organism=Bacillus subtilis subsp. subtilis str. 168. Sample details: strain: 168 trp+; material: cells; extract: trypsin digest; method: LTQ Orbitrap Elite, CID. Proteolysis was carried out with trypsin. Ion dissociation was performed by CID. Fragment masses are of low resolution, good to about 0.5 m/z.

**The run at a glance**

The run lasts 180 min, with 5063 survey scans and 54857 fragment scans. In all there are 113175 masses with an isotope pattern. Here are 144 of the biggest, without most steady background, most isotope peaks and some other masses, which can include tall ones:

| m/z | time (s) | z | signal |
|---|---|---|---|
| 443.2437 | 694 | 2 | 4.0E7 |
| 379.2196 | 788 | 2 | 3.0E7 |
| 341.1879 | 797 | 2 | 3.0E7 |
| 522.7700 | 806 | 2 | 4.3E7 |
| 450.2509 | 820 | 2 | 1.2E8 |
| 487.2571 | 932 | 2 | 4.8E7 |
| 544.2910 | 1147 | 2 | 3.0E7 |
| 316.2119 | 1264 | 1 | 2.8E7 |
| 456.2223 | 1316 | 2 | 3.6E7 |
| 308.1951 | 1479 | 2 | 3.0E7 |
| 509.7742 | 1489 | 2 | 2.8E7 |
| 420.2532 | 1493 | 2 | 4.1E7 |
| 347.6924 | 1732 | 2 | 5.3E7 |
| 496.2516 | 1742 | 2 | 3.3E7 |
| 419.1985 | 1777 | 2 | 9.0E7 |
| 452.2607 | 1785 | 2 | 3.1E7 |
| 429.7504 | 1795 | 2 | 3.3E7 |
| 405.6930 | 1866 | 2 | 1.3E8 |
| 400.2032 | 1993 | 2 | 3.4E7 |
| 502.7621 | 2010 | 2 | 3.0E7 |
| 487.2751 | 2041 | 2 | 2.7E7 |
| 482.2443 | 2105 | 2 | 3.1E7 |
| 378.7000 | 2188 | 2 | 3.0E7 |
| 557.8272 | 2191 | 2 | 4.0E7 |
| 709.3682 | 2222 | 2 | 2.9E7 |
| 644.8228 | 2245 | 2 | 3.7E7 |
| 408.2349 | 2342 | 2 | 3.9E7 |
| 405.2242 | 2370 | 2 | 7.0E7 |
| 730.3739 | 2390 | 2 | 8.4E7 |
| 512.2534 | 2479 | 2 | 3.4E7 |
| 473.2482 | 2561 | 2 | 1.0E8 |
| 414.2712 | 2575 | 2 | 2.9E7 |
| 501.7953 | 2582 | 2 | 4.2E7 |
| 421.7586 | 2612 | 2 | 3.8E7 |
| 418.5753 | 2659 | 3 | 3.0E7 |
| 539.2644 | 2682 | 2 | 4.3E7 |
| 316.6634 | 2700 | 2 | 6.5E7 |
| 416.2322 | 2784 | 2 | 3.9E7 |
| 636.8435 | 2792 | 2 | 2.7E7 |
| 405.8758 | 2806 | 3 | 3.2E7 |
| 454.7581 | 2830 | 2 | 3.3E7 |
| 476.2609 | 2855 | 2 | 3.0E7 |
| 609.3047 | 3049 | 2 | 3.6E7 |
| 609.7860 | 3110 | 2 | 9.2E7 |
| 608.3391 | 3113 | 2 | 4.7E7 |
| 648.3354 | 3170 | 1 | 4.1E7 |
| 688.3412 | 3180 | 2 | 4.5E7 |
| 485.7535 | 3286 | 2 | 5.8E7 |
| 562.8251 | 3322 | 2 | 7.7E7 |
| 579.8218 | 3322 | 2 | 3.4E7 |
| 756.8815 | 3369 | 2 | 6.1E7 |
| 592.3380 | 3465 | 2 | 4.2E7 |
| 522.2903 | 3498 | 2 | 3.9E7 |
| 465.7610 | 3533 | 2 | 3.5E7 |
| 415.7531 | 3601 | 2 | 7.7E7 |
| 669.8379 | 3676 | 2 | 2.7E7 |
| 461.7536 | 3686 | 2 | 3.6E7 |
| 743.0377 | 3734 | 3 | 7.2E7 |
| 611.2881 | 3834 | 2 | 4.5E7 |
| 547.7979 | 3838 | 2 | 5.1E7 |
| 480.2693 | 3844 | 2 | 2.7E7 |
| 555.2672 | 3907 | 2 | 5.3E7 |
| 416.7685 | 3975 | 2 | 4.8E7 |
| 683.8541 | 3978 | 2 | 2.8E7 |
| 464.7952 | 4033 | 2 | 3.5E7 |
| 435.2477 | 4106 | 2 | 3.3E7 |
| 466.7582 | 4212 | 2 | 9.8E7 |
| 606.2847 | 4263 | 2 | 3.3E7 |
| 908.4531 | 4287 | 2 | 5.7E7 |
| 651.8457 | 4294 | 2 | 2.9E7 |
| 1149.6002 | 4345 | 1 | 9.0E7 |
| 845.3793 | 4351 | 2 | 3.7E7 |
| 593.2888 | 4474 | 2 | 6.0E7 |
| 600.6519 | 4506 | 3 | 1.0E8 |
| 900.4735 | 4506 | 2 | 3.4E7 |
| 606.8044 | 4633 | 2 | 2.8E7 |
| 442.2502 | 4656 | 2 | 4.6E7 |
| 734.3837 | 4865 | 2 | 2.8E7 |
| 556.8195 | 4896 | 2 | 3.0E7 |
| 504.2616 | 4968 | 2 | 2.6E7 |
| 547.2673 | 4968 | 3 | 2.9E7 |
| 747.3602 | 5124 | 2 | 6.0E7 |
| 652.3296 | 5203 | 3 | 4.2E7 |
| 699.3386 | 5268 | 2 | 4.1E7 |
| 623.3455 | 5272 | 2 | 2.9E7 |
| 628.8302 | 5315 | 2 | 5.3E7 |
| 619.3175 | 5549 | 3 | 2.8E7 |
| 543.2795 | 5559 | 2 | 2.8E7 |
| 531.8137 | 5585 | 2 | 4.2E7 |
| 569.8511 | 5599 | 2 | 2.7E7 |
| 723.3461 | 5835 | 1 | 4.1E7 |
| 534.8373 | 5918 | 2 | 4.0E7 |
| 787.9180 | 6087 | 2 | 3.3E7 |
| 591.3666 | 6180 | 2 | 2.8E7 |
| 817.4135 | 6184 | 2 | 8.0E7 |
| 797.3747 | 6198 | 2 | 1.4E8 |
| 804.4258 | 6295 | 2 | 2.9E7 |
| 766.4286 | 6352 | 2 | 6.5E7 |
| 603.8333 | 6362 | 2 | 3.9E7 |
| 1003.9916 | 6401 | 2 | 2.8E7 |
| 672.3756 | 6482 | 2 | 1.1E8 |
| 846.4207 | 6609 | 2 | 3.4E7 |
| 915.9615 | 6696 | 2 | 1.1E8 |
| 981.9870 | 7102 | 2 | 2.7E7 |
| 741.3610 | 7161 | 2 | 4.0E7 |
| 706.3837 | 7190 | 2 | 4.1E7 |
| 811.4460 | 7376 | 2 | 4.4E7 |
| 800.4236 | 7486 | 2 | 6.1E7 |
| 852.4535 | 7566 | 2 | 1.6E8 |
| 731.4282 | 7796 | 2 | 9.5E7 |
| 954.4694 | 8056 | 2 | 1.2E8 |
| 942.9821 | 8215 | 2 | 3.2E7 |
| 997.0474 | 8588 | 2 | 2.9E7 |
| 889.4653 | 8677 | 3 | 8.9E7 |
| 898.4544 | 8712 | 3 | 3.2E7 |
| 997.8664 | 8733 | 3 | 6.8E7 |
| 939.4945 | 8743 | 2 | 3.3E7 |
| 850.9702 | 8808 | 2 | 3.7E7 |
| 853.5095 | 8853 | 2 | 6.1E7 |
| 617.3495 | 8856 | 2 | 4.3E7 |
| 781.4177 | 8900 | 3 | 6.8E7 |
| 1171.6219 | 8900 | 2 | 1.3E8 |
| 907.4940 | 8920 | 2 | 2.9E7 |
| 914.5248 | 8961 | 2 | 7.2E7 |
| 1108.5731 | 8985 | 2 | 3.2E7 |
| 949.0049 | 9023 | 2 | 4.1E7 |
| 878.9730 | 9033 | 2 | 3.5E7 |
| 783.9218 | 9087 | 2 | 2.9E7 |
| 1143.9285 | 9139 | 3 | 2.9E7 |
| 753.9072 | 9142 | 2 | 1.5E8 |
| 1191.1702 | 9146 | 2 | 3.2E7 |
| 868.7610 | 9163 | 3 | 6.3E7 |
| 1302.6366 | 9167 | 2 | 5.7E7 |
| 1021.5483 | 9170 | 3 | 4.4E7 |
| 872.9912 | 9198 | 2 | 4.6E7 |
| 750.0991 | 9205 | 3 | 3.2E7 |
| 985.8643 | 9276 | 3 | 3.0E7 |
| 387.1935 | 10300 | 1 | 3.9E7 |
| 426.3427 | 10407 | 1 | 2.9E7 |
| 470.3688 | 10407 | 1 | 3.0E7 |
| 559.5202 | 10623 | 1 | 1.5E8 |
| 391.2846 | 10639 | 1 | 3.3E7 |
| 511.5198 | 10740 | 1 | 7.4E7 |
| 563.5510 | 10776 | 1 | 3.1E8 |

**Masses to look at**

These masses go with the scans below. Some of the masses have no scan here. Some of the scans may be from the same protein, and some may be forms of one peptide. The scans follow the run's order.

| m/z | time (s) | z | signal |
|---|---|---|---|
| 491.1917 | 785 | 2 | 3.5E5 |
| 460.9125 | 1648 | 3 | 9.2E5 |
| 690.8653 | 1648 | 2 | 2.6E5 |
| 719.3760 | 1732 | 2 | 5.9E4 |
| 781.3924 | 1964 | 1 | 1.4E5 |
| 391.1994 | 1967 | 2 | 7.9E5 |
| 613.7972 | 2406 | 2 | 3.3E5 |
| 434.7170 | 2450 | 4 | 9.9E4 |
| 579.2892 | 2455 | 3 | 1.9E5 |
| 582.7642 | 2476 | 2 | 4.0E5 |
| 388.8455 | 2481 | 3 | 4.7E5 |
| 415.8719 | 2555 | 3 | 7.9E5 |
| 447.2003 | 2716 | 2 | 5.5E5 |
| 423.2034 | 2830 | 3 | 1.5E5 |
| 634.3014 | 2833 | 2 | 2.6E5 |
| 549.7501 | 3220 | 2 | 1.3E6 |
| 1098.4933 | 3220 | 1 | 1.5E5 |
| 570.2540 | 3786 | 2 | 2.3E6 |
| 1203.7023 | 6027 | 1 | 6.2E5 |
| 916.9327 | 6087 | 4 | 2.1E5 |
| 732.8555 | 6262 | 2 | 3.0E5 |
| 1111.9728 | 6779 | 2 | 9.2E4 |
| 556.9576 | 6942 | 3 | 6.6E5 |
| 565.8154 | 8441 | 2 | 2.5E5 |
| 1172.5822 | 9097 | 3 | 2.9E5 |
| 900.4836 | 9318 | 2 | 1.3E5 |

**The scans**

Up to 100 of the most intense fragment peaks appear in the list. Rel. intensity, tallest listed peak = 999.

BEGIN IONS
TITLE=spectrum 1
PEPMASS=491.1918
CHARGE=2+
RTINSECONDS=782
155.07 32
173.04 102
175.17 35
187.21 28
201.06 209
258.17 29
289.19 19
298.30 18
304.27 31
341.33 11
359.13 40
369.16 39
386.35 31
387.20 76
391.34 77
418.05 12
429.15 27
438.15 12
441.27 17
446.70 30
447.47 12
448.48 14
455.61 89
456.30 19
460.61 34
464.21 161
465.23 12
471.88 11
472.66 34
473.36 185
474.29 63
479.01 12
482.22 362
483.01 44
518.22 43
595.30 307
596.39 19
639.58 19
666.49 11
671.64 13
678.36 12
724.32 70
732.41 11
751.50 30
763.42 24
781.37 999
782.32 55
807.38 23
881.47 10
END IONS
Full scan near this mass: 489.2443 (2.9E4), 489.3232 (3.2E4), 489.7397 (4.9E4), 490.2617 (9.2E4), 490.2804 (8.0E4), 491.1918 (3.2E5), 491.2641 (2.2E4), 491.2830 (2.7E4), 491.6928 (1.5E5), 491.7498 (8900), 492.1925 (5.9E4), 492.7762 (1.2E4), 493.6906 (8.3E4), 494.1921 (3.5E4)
Interpreted peaks: 175.17 (y1 +R) | 304.27 (y2 +E) | 464.21 (y3 +C[Carbamidomethyl]) | 595.30 (y4 +M) | 724.32 (y5 +E) | 781.37 (y6 +G) | 391.34 (y6++) | 455.61 (y7++ +E) | 201.06 (b2 +AE) | 258.17 (b3 +G) | 387.20 (b4 +E) | 518.22 (b5 +M) | 807.38 (b7 +C[Carbamidomethyl]E) | 763.42 (y6-H2O) | 446.70 (y7-H2O++) | 369.16 (b4-H2O) | 173.04 (a2) | 359.13 (a4) | 482.22 (precursor-H2O++) | 465.23 (y3 13C) | 596.39 (y4 13C) | 782.32 (y6 13C)
Sequence: AEGEMC[Carbamidomethyl]ER
Match probability: 99%

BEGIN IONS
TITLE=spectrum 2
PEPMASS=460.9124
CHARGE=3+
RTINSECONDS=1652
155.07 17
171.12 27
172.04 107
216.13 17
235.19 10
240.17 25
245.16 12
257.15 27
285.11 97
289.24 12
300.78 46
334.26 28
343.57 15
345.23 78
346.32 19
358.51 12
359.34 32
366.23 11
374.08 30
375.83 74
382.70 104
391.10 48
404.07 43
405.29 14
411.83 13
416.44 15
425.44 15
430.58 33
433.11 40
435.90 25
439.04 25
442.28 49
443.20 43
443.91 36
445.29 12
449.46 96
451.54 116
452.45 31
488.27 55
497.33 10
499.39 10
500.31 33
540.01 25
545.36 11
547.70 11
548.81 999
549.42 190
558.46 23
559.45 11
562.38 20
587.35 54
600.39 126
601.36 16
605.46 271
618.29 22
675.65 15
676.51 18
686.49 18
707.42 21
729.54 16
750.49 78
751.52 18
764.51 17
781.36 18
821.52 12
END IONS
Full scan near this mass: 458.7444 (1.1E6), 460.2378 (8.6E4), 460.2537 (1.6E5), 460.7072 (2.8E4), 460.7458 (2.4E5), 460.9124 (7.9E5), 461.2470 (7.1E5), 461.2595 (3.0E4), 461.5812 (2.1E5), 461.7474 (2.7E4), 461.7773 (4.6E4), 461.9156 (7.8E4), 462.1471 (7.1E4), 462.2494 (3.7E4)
Interpreted peaks: 600.39 (y5) | 300.78 (y5++) | 500.31 (y8++ +NRE) | 548.81 (y9++ +P) | 605.46 (y10++ +L) | 172.04 (b2 +GN) | 285.11 (b3 +L) | 601.36 (y5 13C)
Sequence: GNLPNREPDIQK
Match probability: 99%

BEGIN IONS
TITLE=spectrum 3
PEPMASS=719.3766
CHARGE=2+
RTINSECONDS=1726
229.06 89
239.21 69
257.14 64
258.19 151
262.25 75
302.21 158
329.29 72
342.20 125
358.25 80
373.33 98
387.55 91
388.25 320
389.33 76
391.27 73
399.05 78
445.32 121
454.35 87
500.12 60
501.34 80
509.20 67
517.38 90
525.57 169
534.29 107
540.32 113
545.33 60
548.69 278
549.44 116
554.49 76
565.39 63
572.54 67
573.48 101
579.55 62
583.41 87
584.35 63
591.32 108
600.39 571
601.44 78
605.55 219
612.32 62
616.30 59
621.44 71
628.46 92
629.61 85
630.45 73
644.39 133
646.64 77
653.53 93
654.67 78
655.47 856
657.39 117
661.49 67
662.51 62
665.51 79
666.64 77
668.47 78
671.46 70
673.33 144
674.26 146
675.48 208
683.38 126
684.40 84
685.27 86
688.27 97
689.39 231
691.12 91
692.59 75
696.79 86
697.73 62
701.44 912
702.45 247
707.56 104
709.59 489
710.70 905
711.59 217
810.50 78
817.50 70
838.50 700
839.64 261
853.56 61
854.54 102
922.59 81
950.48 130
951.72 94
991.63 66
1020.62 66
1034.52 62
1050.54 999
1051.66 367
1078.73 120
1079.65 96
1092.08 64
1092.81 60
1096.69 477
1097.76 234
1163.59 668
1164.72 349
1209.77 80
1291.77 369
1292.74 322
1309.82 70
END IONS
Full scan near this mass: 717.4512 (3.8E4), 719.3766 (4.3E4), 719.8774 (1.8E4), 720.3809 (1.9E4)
Relative to scan 2, the neutral mass is about 57.02 Da heavier. The peaks in common include that scan's y5 and y10++. Moved by the same mass: scan 2's b2 to 229.06, b3 to 342.20.
Interpreted peaks: 388.25 (y3 +IQK) | 600.39 (y5 +PD) | 1096.69 (y9) | 1209.77 (y10 +L) | 605.55 (y10++) | 229.06 (b2 +[Carbamidomethyl]-GN) | 342.20 (b3 +L) | 709.59 (b6 +PNR) | 838.50 (b7 +E) | 1050.54 (b9 +PD) | 1163.59 (b10 +I) | 1291.77 (b11 +Q) | 257.14 (y2-H2O) | 258.19 (y2-NH3) | 583.41 (y5-NH3) | 810.50 (a7) | 710.70 (precursor-H2O++) | 389.33 (y3 13C) | 601.44 (y5 13C) | 839.64 (b7 13C) | 1051.66 (b9 13C) | 1097.76 (y9 13C) | 1164.72 (b10 13C) | 1292.74 (b11 13C)
Sequence: [Carbamidomethyl]-GNLPNREPDIQK
Match probability: 85%
Competing matches: other [15%]

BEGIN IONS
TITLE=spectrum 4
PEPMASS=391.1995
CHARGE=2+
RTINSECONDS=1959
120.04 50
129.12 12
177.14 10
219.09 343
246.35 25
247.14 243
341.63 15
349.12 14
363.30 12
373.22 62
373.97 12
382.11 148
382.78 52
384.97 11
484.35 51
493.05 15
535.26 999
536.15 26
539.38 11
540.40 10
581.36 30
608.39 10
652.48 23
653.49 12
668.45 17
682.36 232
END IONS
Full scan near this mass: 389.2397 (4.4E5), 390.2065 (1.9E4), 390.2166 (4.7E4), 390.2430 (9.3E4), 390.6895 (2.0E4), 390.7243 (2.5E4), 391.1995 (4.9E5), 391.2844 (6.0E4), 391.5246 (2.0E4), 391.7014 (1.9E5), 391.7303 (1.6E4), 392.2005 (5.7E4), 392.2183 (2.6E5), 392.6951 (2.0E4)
Interpreted peaks: 535.26 (y5) | 682.36 (y6 +F) | 247.14 (b2 +VF) | 219.09 (a2) | 382.11 (precursor-H2O++) | 120.04 (imm(F)) | 536.15 (y5 13C)
Sequence: VFGEMAK
Match probability: 95%

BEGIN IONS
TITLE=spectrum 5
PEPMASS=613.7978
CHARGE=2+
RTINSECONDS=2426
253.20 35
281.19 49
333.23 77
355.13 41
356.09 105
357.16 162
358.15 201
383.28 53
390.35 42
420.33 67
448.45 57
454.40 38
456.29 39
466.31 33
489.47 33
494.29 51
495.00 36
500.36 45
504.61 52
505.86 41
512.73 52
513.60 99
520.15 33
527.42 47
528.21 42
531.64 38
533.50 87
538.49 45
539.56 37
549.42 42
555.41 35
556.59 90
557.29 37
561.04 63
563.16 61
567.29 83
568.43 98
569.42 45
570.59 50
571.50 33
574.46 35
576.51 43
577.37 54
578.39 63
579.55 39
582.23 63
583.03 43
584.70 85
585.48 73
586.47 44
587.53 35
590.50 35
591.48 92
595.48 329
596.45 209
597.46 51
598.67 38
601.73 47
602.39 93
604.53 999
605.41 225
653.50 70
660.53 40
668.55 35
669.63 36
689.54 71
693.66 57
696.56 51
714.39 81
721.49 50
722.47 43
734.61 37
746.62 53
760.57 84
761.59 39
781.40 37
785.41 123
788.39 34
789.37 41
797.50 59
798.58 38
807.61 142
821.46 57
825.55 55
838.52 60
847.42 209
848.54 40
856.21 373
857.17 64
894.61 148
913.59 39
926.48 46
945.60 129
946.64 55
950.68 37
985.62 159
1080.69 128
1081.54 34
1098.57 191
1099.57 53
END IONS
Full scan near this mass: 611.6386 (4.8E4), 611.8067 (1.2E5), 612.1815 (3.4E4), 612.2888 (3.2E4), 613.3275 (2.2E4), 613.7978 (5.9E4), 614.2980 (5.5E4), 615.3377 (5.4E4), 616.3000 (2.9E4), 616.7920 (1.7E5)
Interpreted peaks: 696.56 (y5) | 825.55 (y6 +E) | 985.62 (y7 +C[Carbamidomethyl]) | 1098.57 (y8 +L) | 660.53 (b5) | 894.61 (b7 +YA) | 1080.69 (b8 +W) | 807.61 (y6-H2O) | 604.53 (precursor-H2O++) | 1099.57 (y8 13C)
Sequence: KLC[Carbamidomethyl]EEYAWK
Match probability: 98%

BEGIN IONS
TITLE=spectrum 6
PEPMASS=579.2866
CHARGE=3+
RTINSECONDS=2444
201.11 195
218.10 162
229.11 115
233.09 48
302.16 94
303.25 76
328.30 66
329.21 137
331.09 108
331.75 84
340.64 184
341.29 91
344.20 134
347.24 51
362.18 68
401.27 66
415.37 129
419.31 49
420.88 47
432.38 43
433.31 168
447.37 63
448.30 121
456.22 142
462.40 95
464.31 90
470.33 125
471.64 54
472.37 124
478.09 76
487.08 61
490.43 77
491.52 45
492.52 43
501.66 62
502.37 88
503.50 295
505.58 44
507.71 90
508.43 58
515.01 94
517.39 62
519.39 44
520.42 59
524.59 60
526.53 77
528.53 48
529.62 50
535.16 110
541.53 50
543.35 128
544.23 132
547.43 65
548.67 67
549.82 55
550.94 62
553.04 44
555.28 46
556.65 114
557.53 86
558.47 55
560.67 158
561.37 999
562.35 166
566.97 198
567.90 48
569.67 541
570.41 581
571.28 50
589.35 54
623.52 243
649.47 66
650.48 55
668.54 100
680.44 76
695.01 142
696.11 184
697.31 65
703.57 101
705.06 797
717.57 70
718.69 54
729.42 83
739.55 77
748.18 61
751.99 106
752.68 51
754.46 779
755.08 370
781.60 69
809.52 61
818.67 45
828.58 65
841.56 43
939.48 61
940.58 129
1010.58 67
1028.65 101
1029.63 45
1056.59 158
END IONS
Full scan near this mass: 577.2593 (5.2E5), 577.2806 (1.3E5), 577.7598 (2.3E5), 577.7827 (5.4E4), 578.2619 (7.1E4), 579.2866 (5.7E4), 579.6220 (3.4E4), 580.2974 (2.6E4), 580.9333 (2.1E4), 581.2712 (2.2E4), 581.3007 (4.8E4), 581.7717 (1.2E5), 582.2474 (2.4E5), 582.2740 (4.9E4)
Interpreted peaks: 331.09 (y2 +RR) | 543.35 (y4 +PD) | 680.44 (y5 +H) | 340.64 (y5++) | 502.37 (y8++ +HAD) | 566.97 (y9++ +E) | 623.52 (y10++ +I) | 705.06 (y11++ +Y) | 754.46 (y12++ +V) | 503.50 (y12+++) | 229.11 (b2 +DI) | 328.30 (b3 +V) | 1056.59 (b9) | 703.57 (b12++ +HPD) | 462.40 (b8-H2O++) | 201.11 (a2)
Sequence: DIVYIEHADHPDRR
Match probability: 99%

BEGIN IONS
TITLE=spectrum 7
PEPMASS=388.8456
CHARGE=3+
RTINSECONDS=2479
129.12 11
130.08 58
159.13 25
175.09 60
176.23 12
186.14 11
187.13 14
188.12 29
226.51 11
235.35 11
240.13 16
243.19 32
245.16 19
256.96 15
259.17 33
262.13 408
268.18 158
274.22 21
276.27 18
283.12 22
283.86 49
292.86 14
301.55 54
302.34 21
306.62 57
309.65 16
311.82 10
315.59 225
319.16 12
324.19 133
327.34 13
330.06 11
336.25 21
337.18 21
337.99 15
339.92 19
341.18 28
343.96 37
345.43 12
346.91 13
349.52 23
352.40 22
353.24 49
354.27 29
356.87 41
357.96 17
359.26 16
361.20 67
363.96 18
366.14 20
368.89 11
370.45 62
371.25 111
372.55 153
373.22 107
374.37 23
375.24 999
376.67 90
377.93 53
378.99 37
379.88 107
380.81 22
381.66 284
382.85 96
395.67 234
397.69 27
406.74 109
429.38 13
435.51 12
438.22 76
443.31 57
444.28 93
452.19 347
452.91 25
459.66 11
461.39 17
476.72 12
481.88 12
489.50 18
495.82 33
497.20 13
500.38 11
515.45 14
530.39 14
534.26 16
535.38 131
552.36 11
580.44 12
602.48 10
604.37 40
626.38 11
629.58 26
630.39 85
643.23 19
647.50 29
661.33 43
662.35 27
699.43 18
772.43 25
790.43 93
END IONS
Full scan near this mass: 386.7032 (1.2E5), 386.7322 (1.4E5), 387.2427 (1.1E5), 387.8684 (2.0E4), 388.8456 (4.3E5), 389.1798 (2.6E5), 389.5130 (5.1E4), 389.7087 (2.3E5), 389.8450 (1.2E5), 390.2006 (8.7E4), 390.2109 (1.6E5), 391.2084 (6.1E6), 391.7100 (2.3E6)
Interpreted peaks: 262.13 (y2 +SR) | 375.24 (y3 +I) | 535.38 (y4 +C[Carbamidomethyl]) | 268.18 (y4++) | 444.28 (b4) | 630.39 (b5 +W) | 315.59 (b5++) | 790.43 (b6 +C[Carbamidomethyl]) | 395.67 (b6++) | 452.19 (b7++ +I) | 495.82 (b8++ +S) | 159.13 (imm(W))
Sequence: DRGDWC[Carbamidomethyl]ISR
Match probability: 99%

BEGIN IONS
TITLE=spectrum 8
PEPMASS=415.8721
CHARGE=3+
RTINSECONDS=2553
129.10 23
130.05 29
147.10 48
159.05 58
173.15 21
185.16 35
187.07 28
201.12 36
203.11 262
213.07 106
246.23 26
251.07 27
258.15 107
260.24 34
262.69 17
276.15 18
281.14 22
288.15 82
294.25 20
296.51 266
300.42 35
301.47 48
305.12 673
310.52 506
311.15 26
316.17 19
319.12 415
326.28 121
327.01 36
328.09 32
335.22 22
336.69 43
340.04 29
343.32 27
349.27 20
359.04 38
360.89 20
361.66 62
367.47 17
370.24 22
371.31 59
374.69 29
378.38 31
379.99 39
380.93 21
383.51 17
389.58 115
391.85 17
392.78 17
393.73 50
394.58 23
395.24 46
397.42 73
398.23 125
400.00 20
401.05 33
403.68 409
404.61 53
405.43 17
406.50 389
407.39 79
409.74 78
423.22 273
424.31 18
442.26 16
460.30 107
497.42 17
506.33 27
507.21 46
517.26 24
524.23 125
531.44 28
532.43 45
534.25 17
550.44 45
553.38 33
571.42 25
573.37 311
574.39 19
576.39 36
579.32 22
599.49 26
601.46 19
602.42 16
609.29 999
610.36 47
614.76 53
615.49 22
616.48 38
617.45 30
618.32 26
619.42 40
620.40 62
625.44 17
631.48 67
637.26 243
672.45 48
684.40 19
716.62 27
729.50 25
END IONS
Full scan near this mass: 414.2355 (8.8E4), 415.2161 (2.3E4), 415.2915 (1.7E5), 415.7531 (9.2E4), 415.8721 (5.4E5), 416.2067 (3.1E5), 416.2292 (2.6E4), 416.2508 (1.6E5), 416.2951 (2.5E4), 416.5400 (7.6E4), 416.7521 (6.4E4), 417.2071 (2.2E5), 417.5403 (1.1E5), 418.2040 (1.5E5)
Interpreted peaks: 147.10 (y1 +K) | 423.22 (y3 +FE) | 609.29 (y4 +W) | 524.23 (b5) | 637.26 (b6 +I) | 319.12 (b6++) | 258.15 (y2-H2O) | 305.12 (b3-H2O or y4++) | 403.68 (b7-H2O++ or b7-NH3++) | 159.05 (imm(W)) | 424.31 (y3 13C) | 610.36 (y4 13C)
Sequence: QHGSNIWFEK
Match probability: 99%

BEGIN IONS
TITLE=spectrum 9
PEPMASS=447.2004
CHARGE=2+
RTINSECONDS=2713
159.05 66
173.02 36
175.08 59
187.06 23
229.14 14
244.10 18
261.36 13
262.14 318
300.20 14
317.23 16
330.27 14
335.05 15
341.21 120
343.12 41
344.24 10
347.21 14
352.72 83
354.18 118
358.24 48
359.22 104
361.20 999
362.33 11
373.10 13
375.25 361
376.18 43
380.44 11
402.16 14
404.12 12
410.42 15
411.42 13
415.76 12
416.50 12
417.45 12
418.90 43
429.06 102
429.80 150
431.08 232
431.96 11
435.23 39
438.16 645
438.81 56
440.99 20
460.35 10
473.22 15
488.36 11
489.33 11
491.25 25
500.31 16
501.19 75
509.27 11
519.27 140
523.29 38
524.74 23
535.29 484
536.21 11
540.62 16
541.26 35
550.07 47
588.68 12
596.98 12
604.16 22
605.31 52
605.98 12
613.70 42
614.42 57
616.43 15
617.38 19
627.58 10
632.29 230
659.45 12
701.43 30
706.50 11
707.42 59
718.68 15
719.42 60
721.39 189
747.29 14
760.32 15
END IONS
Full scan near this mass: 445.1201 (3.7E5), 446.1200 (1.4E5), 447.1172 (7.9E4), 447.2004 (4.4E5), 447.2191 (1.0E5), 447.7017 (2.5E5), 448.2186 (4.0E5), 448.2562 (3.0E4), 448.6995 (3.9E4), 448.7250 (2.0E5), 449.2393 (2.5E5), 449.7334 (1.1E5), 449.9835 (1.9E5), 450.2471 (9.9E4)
Relative to scan 7, the neutral mass is about 271.13 Da lighter. Shared peaks include that scan's y2, y3 and y4. Shifted by that mass: that scan's b4 to 173.02 (b2 here), b5 to 359.22 (b3 here), b6 to 519.27 (b4 here).
Interpreted peaks: 175.08 (y1 +R) | 262.14 (y2 +S) | 375.25 (y3 +I) | 535.29 (y4 +C[Carbamidomethyl]) | 721.39 (y5 +W) | 361.20 (y5++) | 418.90 (y6++ +D) | 173.02 (b2 +GD) | 359.22 (b3 +W) | 519.27 (b4 +C[Carbamidomethyl]) | 632.29 (b5 +I) | 719.42 (b6 +S) | 358.24 (y3-NH3) | 341.21 (b3-H2O) | 501.19 (b4-H2O) | 614.42 (b5-H2O) | 701.43 (b6-H2O) | 491.25 (a4) | 438.16 (precursor-H2O++) | 159.05 (imm(W)) | 376.18 (y3 13C) | 536.21 (y4 13C)
Sequence: GDWC[Carbamidomethyl]ISR
Match probability: 99%

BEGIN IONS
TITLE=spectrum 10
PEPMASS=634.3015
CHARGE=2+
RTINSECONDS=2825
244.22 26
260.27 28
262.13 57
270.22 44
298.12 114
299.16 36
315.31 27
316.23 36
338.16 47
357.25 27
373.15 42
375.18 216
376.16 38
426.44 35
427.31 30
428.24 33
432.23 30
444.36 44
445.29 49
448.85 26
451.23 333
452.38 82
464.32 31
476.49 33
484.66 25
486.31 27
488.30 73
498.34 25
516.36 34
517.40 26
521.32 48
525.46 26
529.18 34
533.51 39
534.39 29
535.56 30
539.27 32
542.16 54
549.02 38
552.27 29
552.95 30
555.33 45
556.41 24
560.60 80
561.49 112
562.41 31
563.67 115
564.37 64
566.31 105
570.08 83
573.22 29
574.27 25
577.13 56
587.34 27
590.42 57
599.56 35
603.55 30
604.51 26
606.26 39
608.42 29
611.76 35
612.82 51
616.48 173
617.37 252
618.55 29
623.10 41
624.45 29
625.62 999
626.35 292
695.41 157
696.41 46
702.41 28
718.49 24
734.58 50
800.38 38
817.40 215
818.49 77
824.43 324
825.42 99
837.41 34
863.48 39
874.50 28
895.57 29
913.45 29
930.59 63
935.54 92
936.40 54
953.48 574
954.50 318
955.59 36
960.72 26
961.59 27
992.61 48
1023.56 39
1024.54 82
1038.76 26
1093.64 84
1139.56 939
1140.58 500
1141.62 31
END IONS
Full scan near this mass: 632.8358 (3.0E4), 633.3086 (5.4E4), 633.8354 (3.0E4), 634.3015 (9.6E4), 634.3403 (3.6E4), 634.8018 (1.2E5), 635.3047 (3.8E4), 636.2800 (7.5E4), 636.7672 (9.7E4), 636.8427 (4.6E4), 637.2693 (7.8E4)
Interpreted peaks: 338.16 (y2 +YR) | 451.23 (y3 +I) | 566.31 (y4 +D) | 695.41 (y5 +E) | 824.43 (y6 +E) | 953.48 (y7 +E) | 1139.56 (y8 +W) | 315.31 (b2 +KW) | 444.36 (b3 +E) | 573.22 (b4 +E) | 702.41 (b5 +E) | 817.40 (b6 +D) | 1093.64 (b8 +IY) | 935.54 (y7-H2O) | 561.49 (y8-H2O++) | 298.12 (b2-NH3) | 555.33 (b4-H2O) | 800.38 (b6-NH3) | 913.45 (b7-NH3) | 625.62 (precursor-H2O++) | 452.38 (y3 13C) | 696.41 (y5 13C) | 818.49 (b6 13C) | 825.42 (y6 13C) | 954.50 (y7 13C) | 1140.58 (y8 13C)
Sequence: KWEEEDIYR
Match probability: 99%

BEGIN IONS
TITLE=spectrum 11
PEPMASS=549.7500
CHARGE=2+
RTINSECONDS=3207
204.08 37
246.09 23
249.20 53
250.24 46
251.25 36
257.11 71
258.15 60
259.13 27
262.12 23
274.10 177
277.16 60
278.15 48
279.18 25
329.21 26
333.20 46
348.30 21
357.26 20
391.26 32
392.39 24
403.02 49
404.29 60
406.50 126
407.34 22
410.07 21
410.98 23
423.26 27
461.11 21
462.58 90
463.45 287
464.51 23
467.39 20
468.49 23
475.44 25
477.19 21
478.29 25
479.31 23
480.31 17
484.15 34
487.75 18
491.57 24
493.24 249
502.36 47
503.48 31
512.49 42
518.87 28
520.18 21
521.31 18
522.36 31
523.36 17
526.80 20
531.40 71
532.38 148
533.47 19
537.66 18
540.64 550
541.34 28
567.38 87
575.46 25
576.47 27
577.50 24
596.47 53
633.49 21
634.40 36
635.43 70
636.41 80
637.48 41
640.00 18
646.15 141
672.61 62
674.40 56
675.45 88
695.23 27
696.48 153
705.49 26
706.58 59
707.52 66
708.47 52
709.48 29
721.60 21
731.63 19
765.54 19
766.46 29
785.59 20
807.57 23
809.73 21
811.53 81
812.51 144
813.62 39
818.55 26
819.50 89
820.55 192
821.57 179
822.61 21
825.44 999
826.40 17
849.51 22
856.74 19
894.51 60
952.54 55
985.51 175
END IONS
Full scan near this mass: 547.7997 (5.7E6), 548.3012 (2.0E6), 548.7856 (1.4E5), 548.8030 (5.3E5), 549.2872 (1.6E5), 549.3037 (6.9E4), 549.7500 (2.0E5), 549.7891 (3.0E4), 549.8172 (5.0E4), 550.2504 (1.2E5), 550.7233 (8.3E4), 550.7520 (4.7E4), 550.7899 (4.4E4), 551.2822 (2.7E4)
Against scan 5, this peptide measures about 128.10 Da lighter. Recurring here: scan 5's y5, y6 and y7. Shifted by that mass: that scan's b5 to 532.38 (b4 here), b7 to 766.46 (b6 here), b8 to 952.54 (b7 here).
Interpreted peaks: 333.20 (y2 +WK) | 404.29 (y3 +A) | 567.38 (y4 +Y) | 696.48 (y5 +E) | 825.44 (y6 +E) | 985.51 (y7 +C[Carbamidomethyl]) | 493.24 (y7++) | 274.10 (b2 +LC[Carbamidomethyl]) | 532.38 (b4 +EE) | 766.46 (b6 +YA) | 952.54 (b7 +W) | 540.64 (precursor-H2O++) | 533.47 (b4 13C) | 826.40 (y6 13C)
Sequence: LC[Carbamidomethyl]EEYAWK
Match probability: 99%

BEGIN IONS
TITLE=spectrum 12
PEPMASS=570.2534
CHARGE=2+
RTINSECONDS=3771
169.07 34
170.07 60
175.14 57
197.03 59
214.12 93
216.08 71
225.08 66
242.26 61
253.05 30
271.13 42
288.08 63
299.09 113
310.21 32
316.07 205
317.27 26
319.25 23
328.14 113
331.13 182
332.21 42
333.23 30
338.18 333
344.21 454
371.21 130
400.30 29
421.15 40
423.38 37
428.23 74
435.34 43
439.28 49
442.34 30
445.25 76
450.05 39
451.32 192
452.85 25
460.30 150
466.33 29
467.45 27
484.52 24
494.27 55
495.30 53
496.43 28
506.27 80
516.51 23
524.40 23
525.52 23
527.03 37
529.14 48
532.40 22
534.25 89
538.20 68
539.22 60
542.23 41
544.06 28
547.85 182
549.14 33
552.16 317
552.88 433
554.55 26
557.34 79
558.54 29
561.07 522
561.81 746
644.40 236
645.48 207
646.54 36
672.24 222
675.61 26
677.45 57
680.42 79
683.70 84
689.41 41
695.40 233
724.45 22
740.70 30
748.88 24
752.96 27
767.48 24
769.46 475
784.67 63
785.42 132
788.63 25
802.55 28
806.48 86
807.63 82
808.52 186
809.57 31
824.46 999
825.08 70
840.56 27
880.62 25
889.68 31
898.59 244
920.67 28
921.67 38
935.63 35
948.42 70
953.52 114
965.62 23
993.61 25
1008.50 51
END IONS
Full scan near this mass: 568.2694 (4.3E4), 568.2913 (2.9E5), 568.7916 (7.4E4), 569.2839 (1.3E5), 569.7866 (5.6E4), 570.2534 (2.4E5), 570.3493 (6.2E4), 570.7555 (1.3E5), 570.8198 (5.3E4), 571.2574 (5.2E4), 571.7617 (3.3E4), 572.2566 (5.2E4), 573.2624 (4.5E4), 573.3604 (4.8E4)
Relative to scan 10, the neutral mass is about 128.10 Da lighter. Recurring here: that scan's y2, y3, y5, y6 and y7. Moved by the same mass: that scan's b3 to 316.07 (b2 here), b4 to 445.25 (b3 here).
Interpreted peaks: 175.14 (y1 +R) | 338.18 (y2 +Y) | 451.32 (y3 +I) | 695.40 (y5 +ED) | 824.46 (y6 +E) | 953.52 (y7 +E) | 316.07 (b2 +WE) | 445.25 (b3 +E) | 677.45 (y5-H2O) | 806.48 (y6-H2O) | 561.07 (precursor-H2O++)
Sequence: WEEEDIYR
Match probability: 99%

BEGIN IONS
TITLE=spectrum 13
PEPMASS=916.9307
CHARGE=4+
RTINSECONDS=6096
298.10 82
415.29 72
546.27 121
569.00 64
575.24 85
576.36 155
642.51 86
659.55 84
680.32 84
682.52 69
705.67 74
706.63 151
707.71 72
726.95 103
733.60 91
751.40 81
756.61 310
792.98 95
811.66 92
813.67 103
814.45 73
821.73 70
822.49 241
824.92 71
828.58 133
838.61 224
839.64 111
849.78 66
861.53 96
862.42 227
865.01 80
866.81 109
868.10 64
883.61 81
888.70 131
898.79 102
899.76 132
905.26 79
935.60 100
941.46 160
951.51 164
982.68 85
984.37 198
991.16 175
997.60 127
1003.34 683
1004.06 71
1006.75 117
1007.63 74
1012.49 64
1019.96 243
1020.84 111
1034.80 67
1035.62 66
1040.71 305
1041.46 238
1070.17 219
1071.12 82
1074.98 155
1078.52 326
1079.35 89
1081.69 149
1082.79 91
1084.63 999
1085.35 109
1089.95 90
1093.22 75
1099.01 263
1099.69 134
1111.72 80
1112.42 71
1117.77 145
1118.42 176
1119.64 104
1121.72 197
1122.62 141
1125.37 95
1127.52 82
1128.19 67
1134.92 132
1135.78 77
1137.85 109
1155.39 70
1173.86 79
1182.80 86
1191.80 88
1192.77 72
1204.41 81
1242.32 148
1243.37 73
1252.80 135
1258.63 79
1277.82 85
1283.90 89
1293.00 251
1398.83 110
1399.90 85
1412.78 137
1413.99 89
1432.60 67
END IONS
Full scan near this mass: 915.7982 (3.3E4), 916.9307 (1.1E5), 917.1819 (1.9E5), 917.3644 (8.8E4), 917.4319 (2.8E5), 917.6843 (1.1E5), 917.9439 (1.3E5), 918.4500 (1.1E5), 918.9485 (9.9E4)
Interpreted peaks: 705.67 (y6) | 935.60 (y8 +DD) | 1121.72 (y10 +GE) | 1258.63 (y11 +H) | 1412.78 (y13 +PG) | 792.98 (y15++ +TA) | 861.53 (y16++ +H) | 991.16 (y18++ +C[Carbamidomethyl]V) | 1019.96 (y19++ +G) | 1070.17 (y20++ +T) | 756.61 (y22+++ +AG) | 1191.80 (y23++ +D) | 1242.32 (y24++ +T) | 1084.63 (y31+++) | 415.29 (b4) | 546.27 (b5 +M) | 1081.69 (b10) | 642.51 (b12++ +TT) | 1398.83 (b13 +D) | 1204.41 (b24++) | 298.10 (b3-H2O) | 1040.71 (y30+++ or b20++) | 1078.52 (y31-H2O+++ or y31-NH3+++) | 1082.79 (b10 13C) | 1122.62 (y10 13C) | 1399.90 (b13 13C)
Sequence: DSLVMLGEHVTTDAGTGC[Carbamidomethyl]VHTAPGHGEDDFIIGQK
Match probability: 99%

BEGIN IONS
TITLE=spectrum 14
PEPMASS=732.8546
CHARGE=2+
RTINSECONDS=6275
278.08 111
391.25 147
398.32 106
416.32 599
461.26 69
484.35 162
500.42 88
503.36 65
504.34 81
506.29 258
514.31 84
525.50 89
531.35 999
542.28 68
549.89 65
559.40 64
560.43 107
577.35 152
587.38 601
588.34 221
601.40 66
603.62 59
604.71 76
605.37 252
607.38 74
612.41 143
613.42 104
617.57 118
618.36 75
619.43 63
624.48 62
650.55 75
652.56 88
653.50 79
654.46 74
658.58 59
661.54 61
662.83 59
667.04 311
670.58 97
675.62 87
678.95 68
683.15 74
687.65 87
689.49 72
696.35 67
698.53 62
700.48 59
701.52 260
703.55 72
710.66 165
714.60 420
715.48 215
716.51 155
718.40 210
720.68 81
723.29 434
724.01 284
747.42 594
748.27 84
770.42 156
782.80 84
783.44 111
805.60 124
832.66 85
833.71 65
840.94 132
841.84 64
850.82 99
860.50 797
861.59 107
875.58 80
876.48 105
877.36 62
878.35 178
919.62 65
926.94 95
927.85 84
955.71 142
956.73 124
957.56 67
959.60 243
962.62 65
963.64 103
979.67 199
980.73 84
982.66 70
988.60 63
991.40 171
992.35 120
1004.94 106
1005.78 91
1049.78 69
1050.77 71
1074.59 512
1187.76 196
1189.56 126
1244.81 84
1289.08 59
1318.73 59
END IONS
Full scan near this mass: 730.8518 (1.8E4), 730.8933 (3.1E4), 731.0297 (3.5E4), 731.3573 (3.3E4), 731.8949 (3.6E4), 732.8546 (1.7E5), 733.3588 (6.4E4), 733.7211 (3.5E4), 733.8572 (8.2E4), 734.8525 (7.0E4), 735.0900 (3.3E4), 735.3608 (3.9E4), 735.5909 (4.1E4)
Interpreted peaks: 587.38 (y5) | 747.42 (y6 +C[Carbamidomethyl]) | 860.50 (y7 +L) | 959.60 (y8 +V) | 1074.59 (y9 +D) | 1187.76 (y10 +L) | 1244.81 (y11 +G) | 278.08 (b2 +[Carbamidomethyl]-YG) | 506.29 (b4 +LD) | 605.37 (b5 +V) | 718.40 (b6 +L) | 878.35 (b7 +C[Carbamidomethyl]) | 1189.56 (b10 +PVD) | 1318.73 (b11 +E) | 700.48 (b6-H2O) | 577.35 (a5) | 391.25 (y3 or b3) | 724.01 (precursor-H2O++) | 588.34 (y5 13C) | 748.27 (y6 13C) | 861.59 (y7 13C)
Sequence: [Carbamidomethyl]-YGLDVLC[Carbamidomethyl]PVDEK
Match probability: 70%
Competing matches: other [30%]

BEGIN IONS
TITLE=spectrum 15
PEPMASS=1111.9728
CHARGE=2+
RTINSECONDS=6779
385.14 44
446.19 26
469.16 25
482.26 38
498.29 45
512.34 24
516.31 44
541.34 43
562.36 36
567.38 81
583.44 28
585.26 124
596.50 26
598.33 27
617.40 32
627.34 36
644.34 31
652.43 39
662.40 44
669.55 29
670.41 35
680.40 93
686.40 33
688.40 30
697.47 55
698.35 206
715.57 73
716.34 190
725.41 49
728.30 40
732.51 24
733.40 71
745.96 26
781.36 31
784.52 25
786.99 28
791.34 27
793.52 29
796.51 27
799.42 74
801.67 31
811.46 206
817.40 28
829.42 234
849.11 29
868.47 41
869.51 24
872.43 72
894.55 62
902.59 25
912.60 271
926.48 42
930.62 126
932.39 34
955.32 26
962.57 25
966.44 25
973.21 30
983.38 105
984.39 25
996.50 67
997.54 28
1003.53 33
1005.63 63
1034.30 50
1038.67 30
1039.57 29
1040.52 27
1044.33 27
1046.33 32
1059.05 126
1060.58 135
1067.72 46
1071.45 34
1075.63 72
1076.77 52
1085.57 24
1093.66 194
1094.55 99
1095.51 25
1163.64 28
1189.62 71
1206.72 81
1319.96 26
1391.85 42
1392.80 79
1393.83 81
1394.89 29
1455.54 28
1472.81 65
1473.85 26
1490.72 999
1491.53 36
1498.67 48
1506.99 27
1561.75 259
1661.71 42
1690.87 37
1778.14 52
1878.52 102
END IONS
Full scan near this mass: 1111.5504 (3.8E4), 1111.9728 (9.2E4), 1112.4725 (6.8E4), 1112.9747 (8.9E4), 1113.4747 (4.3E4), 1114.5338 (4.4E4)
Interpreted peaks: 562.36 (y5) | 725.41 (y6 +Y) | 872.43 (y7 +F) | 1003.53 (y8 +M) | 1060.58 (y9 +G) | 1189.62 (y10 +E) | 1393.83 (y12 +GF) | 1490.72 (y13 +P) | 745.96 (y13++) | 1561.75 (y14 +A) | 1690.87 (y15 +E) | 446.19 (b4) | 662.40 (b6 +SE) | 733.40 (b7 +A) | 1163.64 (b11) | 1498.67 (b14 +GMF) | 1661.71 (b15 +Y) | 644.34 (b6-H2O) | 716.34 (b7-NH3) | 1394.89 (y12 13C) | 1491.53 (y13 13C)
Sequence: [Carbamidomethyl]-GVMTSEAPGFEGMFYDDANK
Match probability: 65%
Competing matches: other [35%]

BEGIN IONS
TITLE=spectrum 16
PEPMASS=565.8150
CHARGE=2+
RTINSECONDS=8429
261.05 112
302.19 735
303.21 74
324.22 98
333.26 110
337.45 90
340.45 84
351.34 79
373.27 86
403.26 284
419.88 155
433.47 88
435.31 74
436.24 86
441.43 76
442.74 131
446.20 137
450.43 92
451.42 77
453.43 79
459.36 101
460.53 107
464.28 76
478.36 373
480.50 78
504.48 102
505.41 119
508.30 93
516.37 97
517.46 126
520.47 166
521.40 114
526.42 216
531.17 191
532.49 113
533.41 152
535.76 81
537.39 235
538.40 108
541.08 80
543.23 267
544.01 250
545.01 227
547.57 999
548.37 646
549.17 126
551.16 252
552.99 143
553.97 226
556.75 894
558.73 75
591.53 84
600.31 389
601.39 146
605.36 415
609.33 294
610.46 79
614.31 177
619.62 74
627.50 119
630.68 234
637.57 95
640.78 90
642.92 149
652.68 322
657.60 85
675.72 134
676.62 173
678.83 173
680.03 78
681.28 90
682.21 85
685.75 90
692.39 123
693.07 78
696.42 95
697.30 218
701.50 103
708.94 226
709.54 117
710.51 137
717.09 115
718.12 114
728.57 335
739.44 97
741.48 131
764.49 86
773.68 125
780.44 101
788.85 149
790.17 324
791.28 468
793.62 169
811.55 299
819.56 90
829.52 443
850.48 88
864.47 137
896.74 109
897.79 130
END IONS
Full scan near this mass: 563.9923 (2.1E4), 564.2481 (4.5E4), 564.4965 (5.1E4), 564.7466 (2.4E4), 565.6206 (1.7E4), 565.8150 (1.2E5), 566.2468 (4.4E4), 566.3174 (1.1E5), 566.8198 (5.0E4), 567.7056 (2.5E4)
Interpreted peaks: 302.19 (y2 +PW) | 403.26 (y3 +T) | 605.36 (y5 +TT) | 791.28 (y6 +W) | 526.42 (b4) | 627.50 (b5 +T) | 728.57 (b6 +T) | 829.52 (b7 +T) | 710.51 (b6-H2O) | 811.55 (b7-H2O) | 556.75 (precursor-H2O++)
Sequence: IIIWTTTPW
Match probability: 98%

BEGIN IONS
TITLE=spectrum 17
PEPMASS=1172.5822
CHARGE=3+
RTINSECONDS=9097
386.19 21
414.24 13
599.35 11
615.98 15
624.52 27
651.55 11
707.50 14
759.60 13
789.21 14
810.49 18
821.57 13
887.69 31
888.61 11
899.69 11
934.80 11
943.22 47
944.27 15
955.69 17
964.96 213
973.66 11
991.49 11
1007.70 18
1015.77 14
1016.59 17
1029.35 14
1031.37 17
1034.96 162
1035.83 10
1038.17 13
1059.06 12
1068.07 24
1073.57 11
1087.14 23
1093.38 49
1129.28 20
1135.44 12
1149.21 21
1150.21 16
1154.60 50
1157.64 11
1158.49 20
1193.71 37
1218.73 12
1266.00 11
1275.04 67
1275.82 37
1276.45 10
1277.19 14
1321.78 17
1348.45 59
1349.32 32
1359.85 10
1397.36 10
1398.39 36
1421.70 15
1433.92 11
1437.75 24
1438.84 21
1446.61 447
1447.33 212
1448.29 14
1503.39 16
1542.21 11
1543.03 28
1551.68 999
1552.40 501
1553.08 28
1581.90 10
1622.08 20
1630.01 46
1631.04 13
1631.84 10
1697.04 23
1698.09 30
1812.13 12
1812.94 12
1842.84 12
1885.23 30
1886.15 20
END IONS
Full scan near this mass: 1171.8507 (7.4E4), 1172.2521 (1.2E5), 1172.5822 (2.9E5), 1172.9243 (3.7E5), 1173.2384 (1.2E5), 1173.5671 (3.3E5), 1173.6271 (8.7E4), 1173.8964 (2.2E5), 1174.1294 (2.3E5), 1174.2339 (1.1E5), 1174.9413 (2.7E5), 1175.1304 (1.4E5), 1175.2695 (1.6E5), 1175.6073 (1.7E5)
Interpreted peaks: 887.69 (y7) | 1885.23 (y16) | 943.22 (y16++) | 1158.49 (y20++) | 1193.71 (y21++ +A) | 1398.39 (y24++ +VFY) | 1446.61 (y25++ +P) | 964.96 (y25+++) | 1551.68 (y27++ +PI) | 1034.96 (y27+++) | 1068.07 (y28+++ +V) | 1630.01 (y29++ +G) | 1087.14 (y29+++) | 624.52 (b6) | 1543.03 (y27-H2O++) | 888.61 (y7 13C) | 1886.15 (y16 13C)
Sequence: AWGVPIPVFYAEN[Deamidated]GEPVITDETIEHVSELFR
Match probability: 85%
Competing matches: other [15%]

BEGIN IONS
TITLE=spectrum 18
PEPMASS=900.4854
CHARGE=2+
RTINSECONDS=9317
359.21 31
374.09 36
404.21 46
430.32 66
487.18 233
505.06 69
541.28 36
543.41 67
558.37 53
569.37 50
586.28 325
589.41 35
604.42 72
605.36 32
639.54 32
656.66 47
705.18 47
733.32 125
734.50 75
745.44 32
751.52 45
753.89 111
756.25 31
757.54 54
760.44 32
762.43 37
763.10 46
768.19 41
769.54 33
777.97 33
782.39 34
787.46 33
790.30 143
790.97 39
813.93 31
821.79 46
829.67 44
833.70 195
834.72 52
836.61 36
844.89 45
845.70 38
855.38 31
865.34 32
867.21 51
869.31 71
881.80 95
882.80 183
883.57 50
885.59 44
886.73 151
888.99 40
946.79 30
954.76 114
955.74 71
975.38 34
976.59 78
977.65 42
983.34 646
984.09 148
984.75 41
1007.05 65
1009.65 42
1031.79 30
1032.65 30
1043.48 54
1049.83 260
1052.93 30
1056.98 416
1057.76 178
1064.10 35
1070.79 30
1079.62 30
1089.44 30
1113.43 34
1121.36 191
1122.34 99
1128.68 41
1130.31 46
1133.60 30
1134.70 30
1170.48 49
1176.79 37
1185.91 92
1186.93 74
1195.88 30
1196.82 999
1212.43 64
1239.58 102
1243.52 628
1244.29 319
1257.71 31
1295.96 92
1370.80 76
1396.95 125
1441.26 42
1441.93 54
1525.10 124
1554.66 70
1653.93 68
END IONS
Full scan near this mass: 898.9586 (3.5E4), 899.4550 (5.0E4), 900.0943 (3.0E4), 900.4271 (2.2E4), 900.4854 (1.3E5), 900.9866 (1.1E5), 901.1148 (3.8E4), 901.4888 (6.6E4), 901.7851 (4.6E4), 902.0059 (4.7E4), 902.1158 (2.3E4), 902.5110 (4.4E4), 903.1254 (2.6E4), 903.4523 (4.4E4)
Interpreted peaks: 656.66 (y6) | 886.73 (y8 +ET) | 1049.83 (y9 +Y) | 1196.82 (y10 +F) | 1295.96 (y11 +V) | 1396.95 (y12 +T) | 1525.10 (y13 +Q) | 763.10 (y13++) | 604.42 (b5) | 751.52 (b6 +F) | 1257.71 (b10) | 1370.80 (b11 +L) | 1441.93 (b12 +A) | 1653.93 (b14 +LV) | 1031.79 (y9-H2O) | 605.36 (b5 13C)
Sequence: [Carbamidomethyl]-SMQTVFYETLLALVK
Match probability: 70%
Competing matches: other [30%]

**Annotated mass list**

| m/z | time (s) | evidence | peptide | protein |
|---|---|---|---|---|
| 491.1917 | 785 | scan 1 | AEGEMC[Carbamidomethyl]ER | ileS |
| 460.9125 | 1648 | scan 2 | GNLPNREPDIQK | ileS |
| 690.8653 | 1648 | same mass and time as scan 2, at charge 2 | GNLPNREPDIQK | ileS |
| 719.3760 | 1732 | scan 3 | [Carbamidomethyl]-GNLPNREPDIQK | ileS |
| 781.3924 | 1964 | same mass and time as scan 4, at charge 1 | VFGEMAK | ileS |
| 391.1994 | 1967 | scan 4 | VFGEMAK | ileS |
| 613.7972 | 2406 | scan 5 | KLC[Carbamidomethyl]EEYAWK | ileS |
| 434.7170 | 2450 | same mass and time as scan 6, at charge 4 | DIVYIEHADHPDRR | ileS |
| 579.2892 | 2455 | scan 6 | DIVYIEHADHPDRR | ileS |
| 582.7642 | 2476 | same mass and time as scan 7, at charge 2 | DRGDWC[Carbamidomethyl]ISR | ileS |
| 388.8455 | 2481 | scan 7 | DRGDWC[Carbamidomethyl]ISR | ileS |
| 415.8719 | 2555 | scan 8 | QHGSNIWFEK | ileS |
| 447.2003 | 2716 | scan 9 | GDWC[Carbamidomethyl]ISR | ileS |
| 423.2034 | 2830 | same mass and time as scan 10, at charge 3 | KWEEEDIYR | ileS |
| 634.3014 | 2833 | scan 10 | KWEEEDIYR | ileS |
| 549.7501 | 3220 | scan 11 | LC[Carbamidomethyl]EEYAWK | ileS |
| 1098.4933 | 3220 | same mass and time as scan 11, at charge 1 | LC[Carbamidomethyl]EEYAWK | ileS |
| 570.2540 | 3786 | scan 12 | WEEEDIYR | ileS |
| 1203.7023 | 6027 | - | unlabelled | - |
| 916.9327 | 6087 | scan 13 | DSLVMLGEHVTTDAGTGC[Carbamidomethyl]VHTAPGHGEDDFIIGQK | ileS |
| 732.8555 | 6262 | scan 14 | [Carbamidomethyl]-YGLDVLC[Carbamidomethyl]PVDEK (uncertain) | ileS, if the peptide is right |
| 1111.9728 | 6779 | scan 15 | [Carbamidomethyl]-GVMTSEAPGFEGMFYDDANK (uncertain) | ileS, if the peptide is right |
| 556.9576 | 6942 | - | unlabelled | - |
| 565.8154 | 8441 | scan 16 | IIIWTTTPW | ileS |
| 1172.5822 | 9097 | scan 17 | AWGVPIPVFYAEN[Deamidated]GEPVITDETIEHVSELFR | ileS |
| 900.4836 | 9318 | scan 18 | [Carbamidomethyl]-SMQTVFYETLLALVK (uncertain) | ileS, if the peptide is right |

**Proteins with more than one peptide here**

- Scans 1, 2, 3, 4, 5, 6, 7, 8, 9, 10, 11, 12, 13, 16 and 17: 14 peptides of Isoleucine--tRNA ligase (ileS, Q45477). These scans cover residues 18-38, 123-131, 167-173, 228-236, 305-339, 446-454, 457-497, 725-738 and 883-890 of its 921 residues. Scans 14, 15 and 18 may belong here too.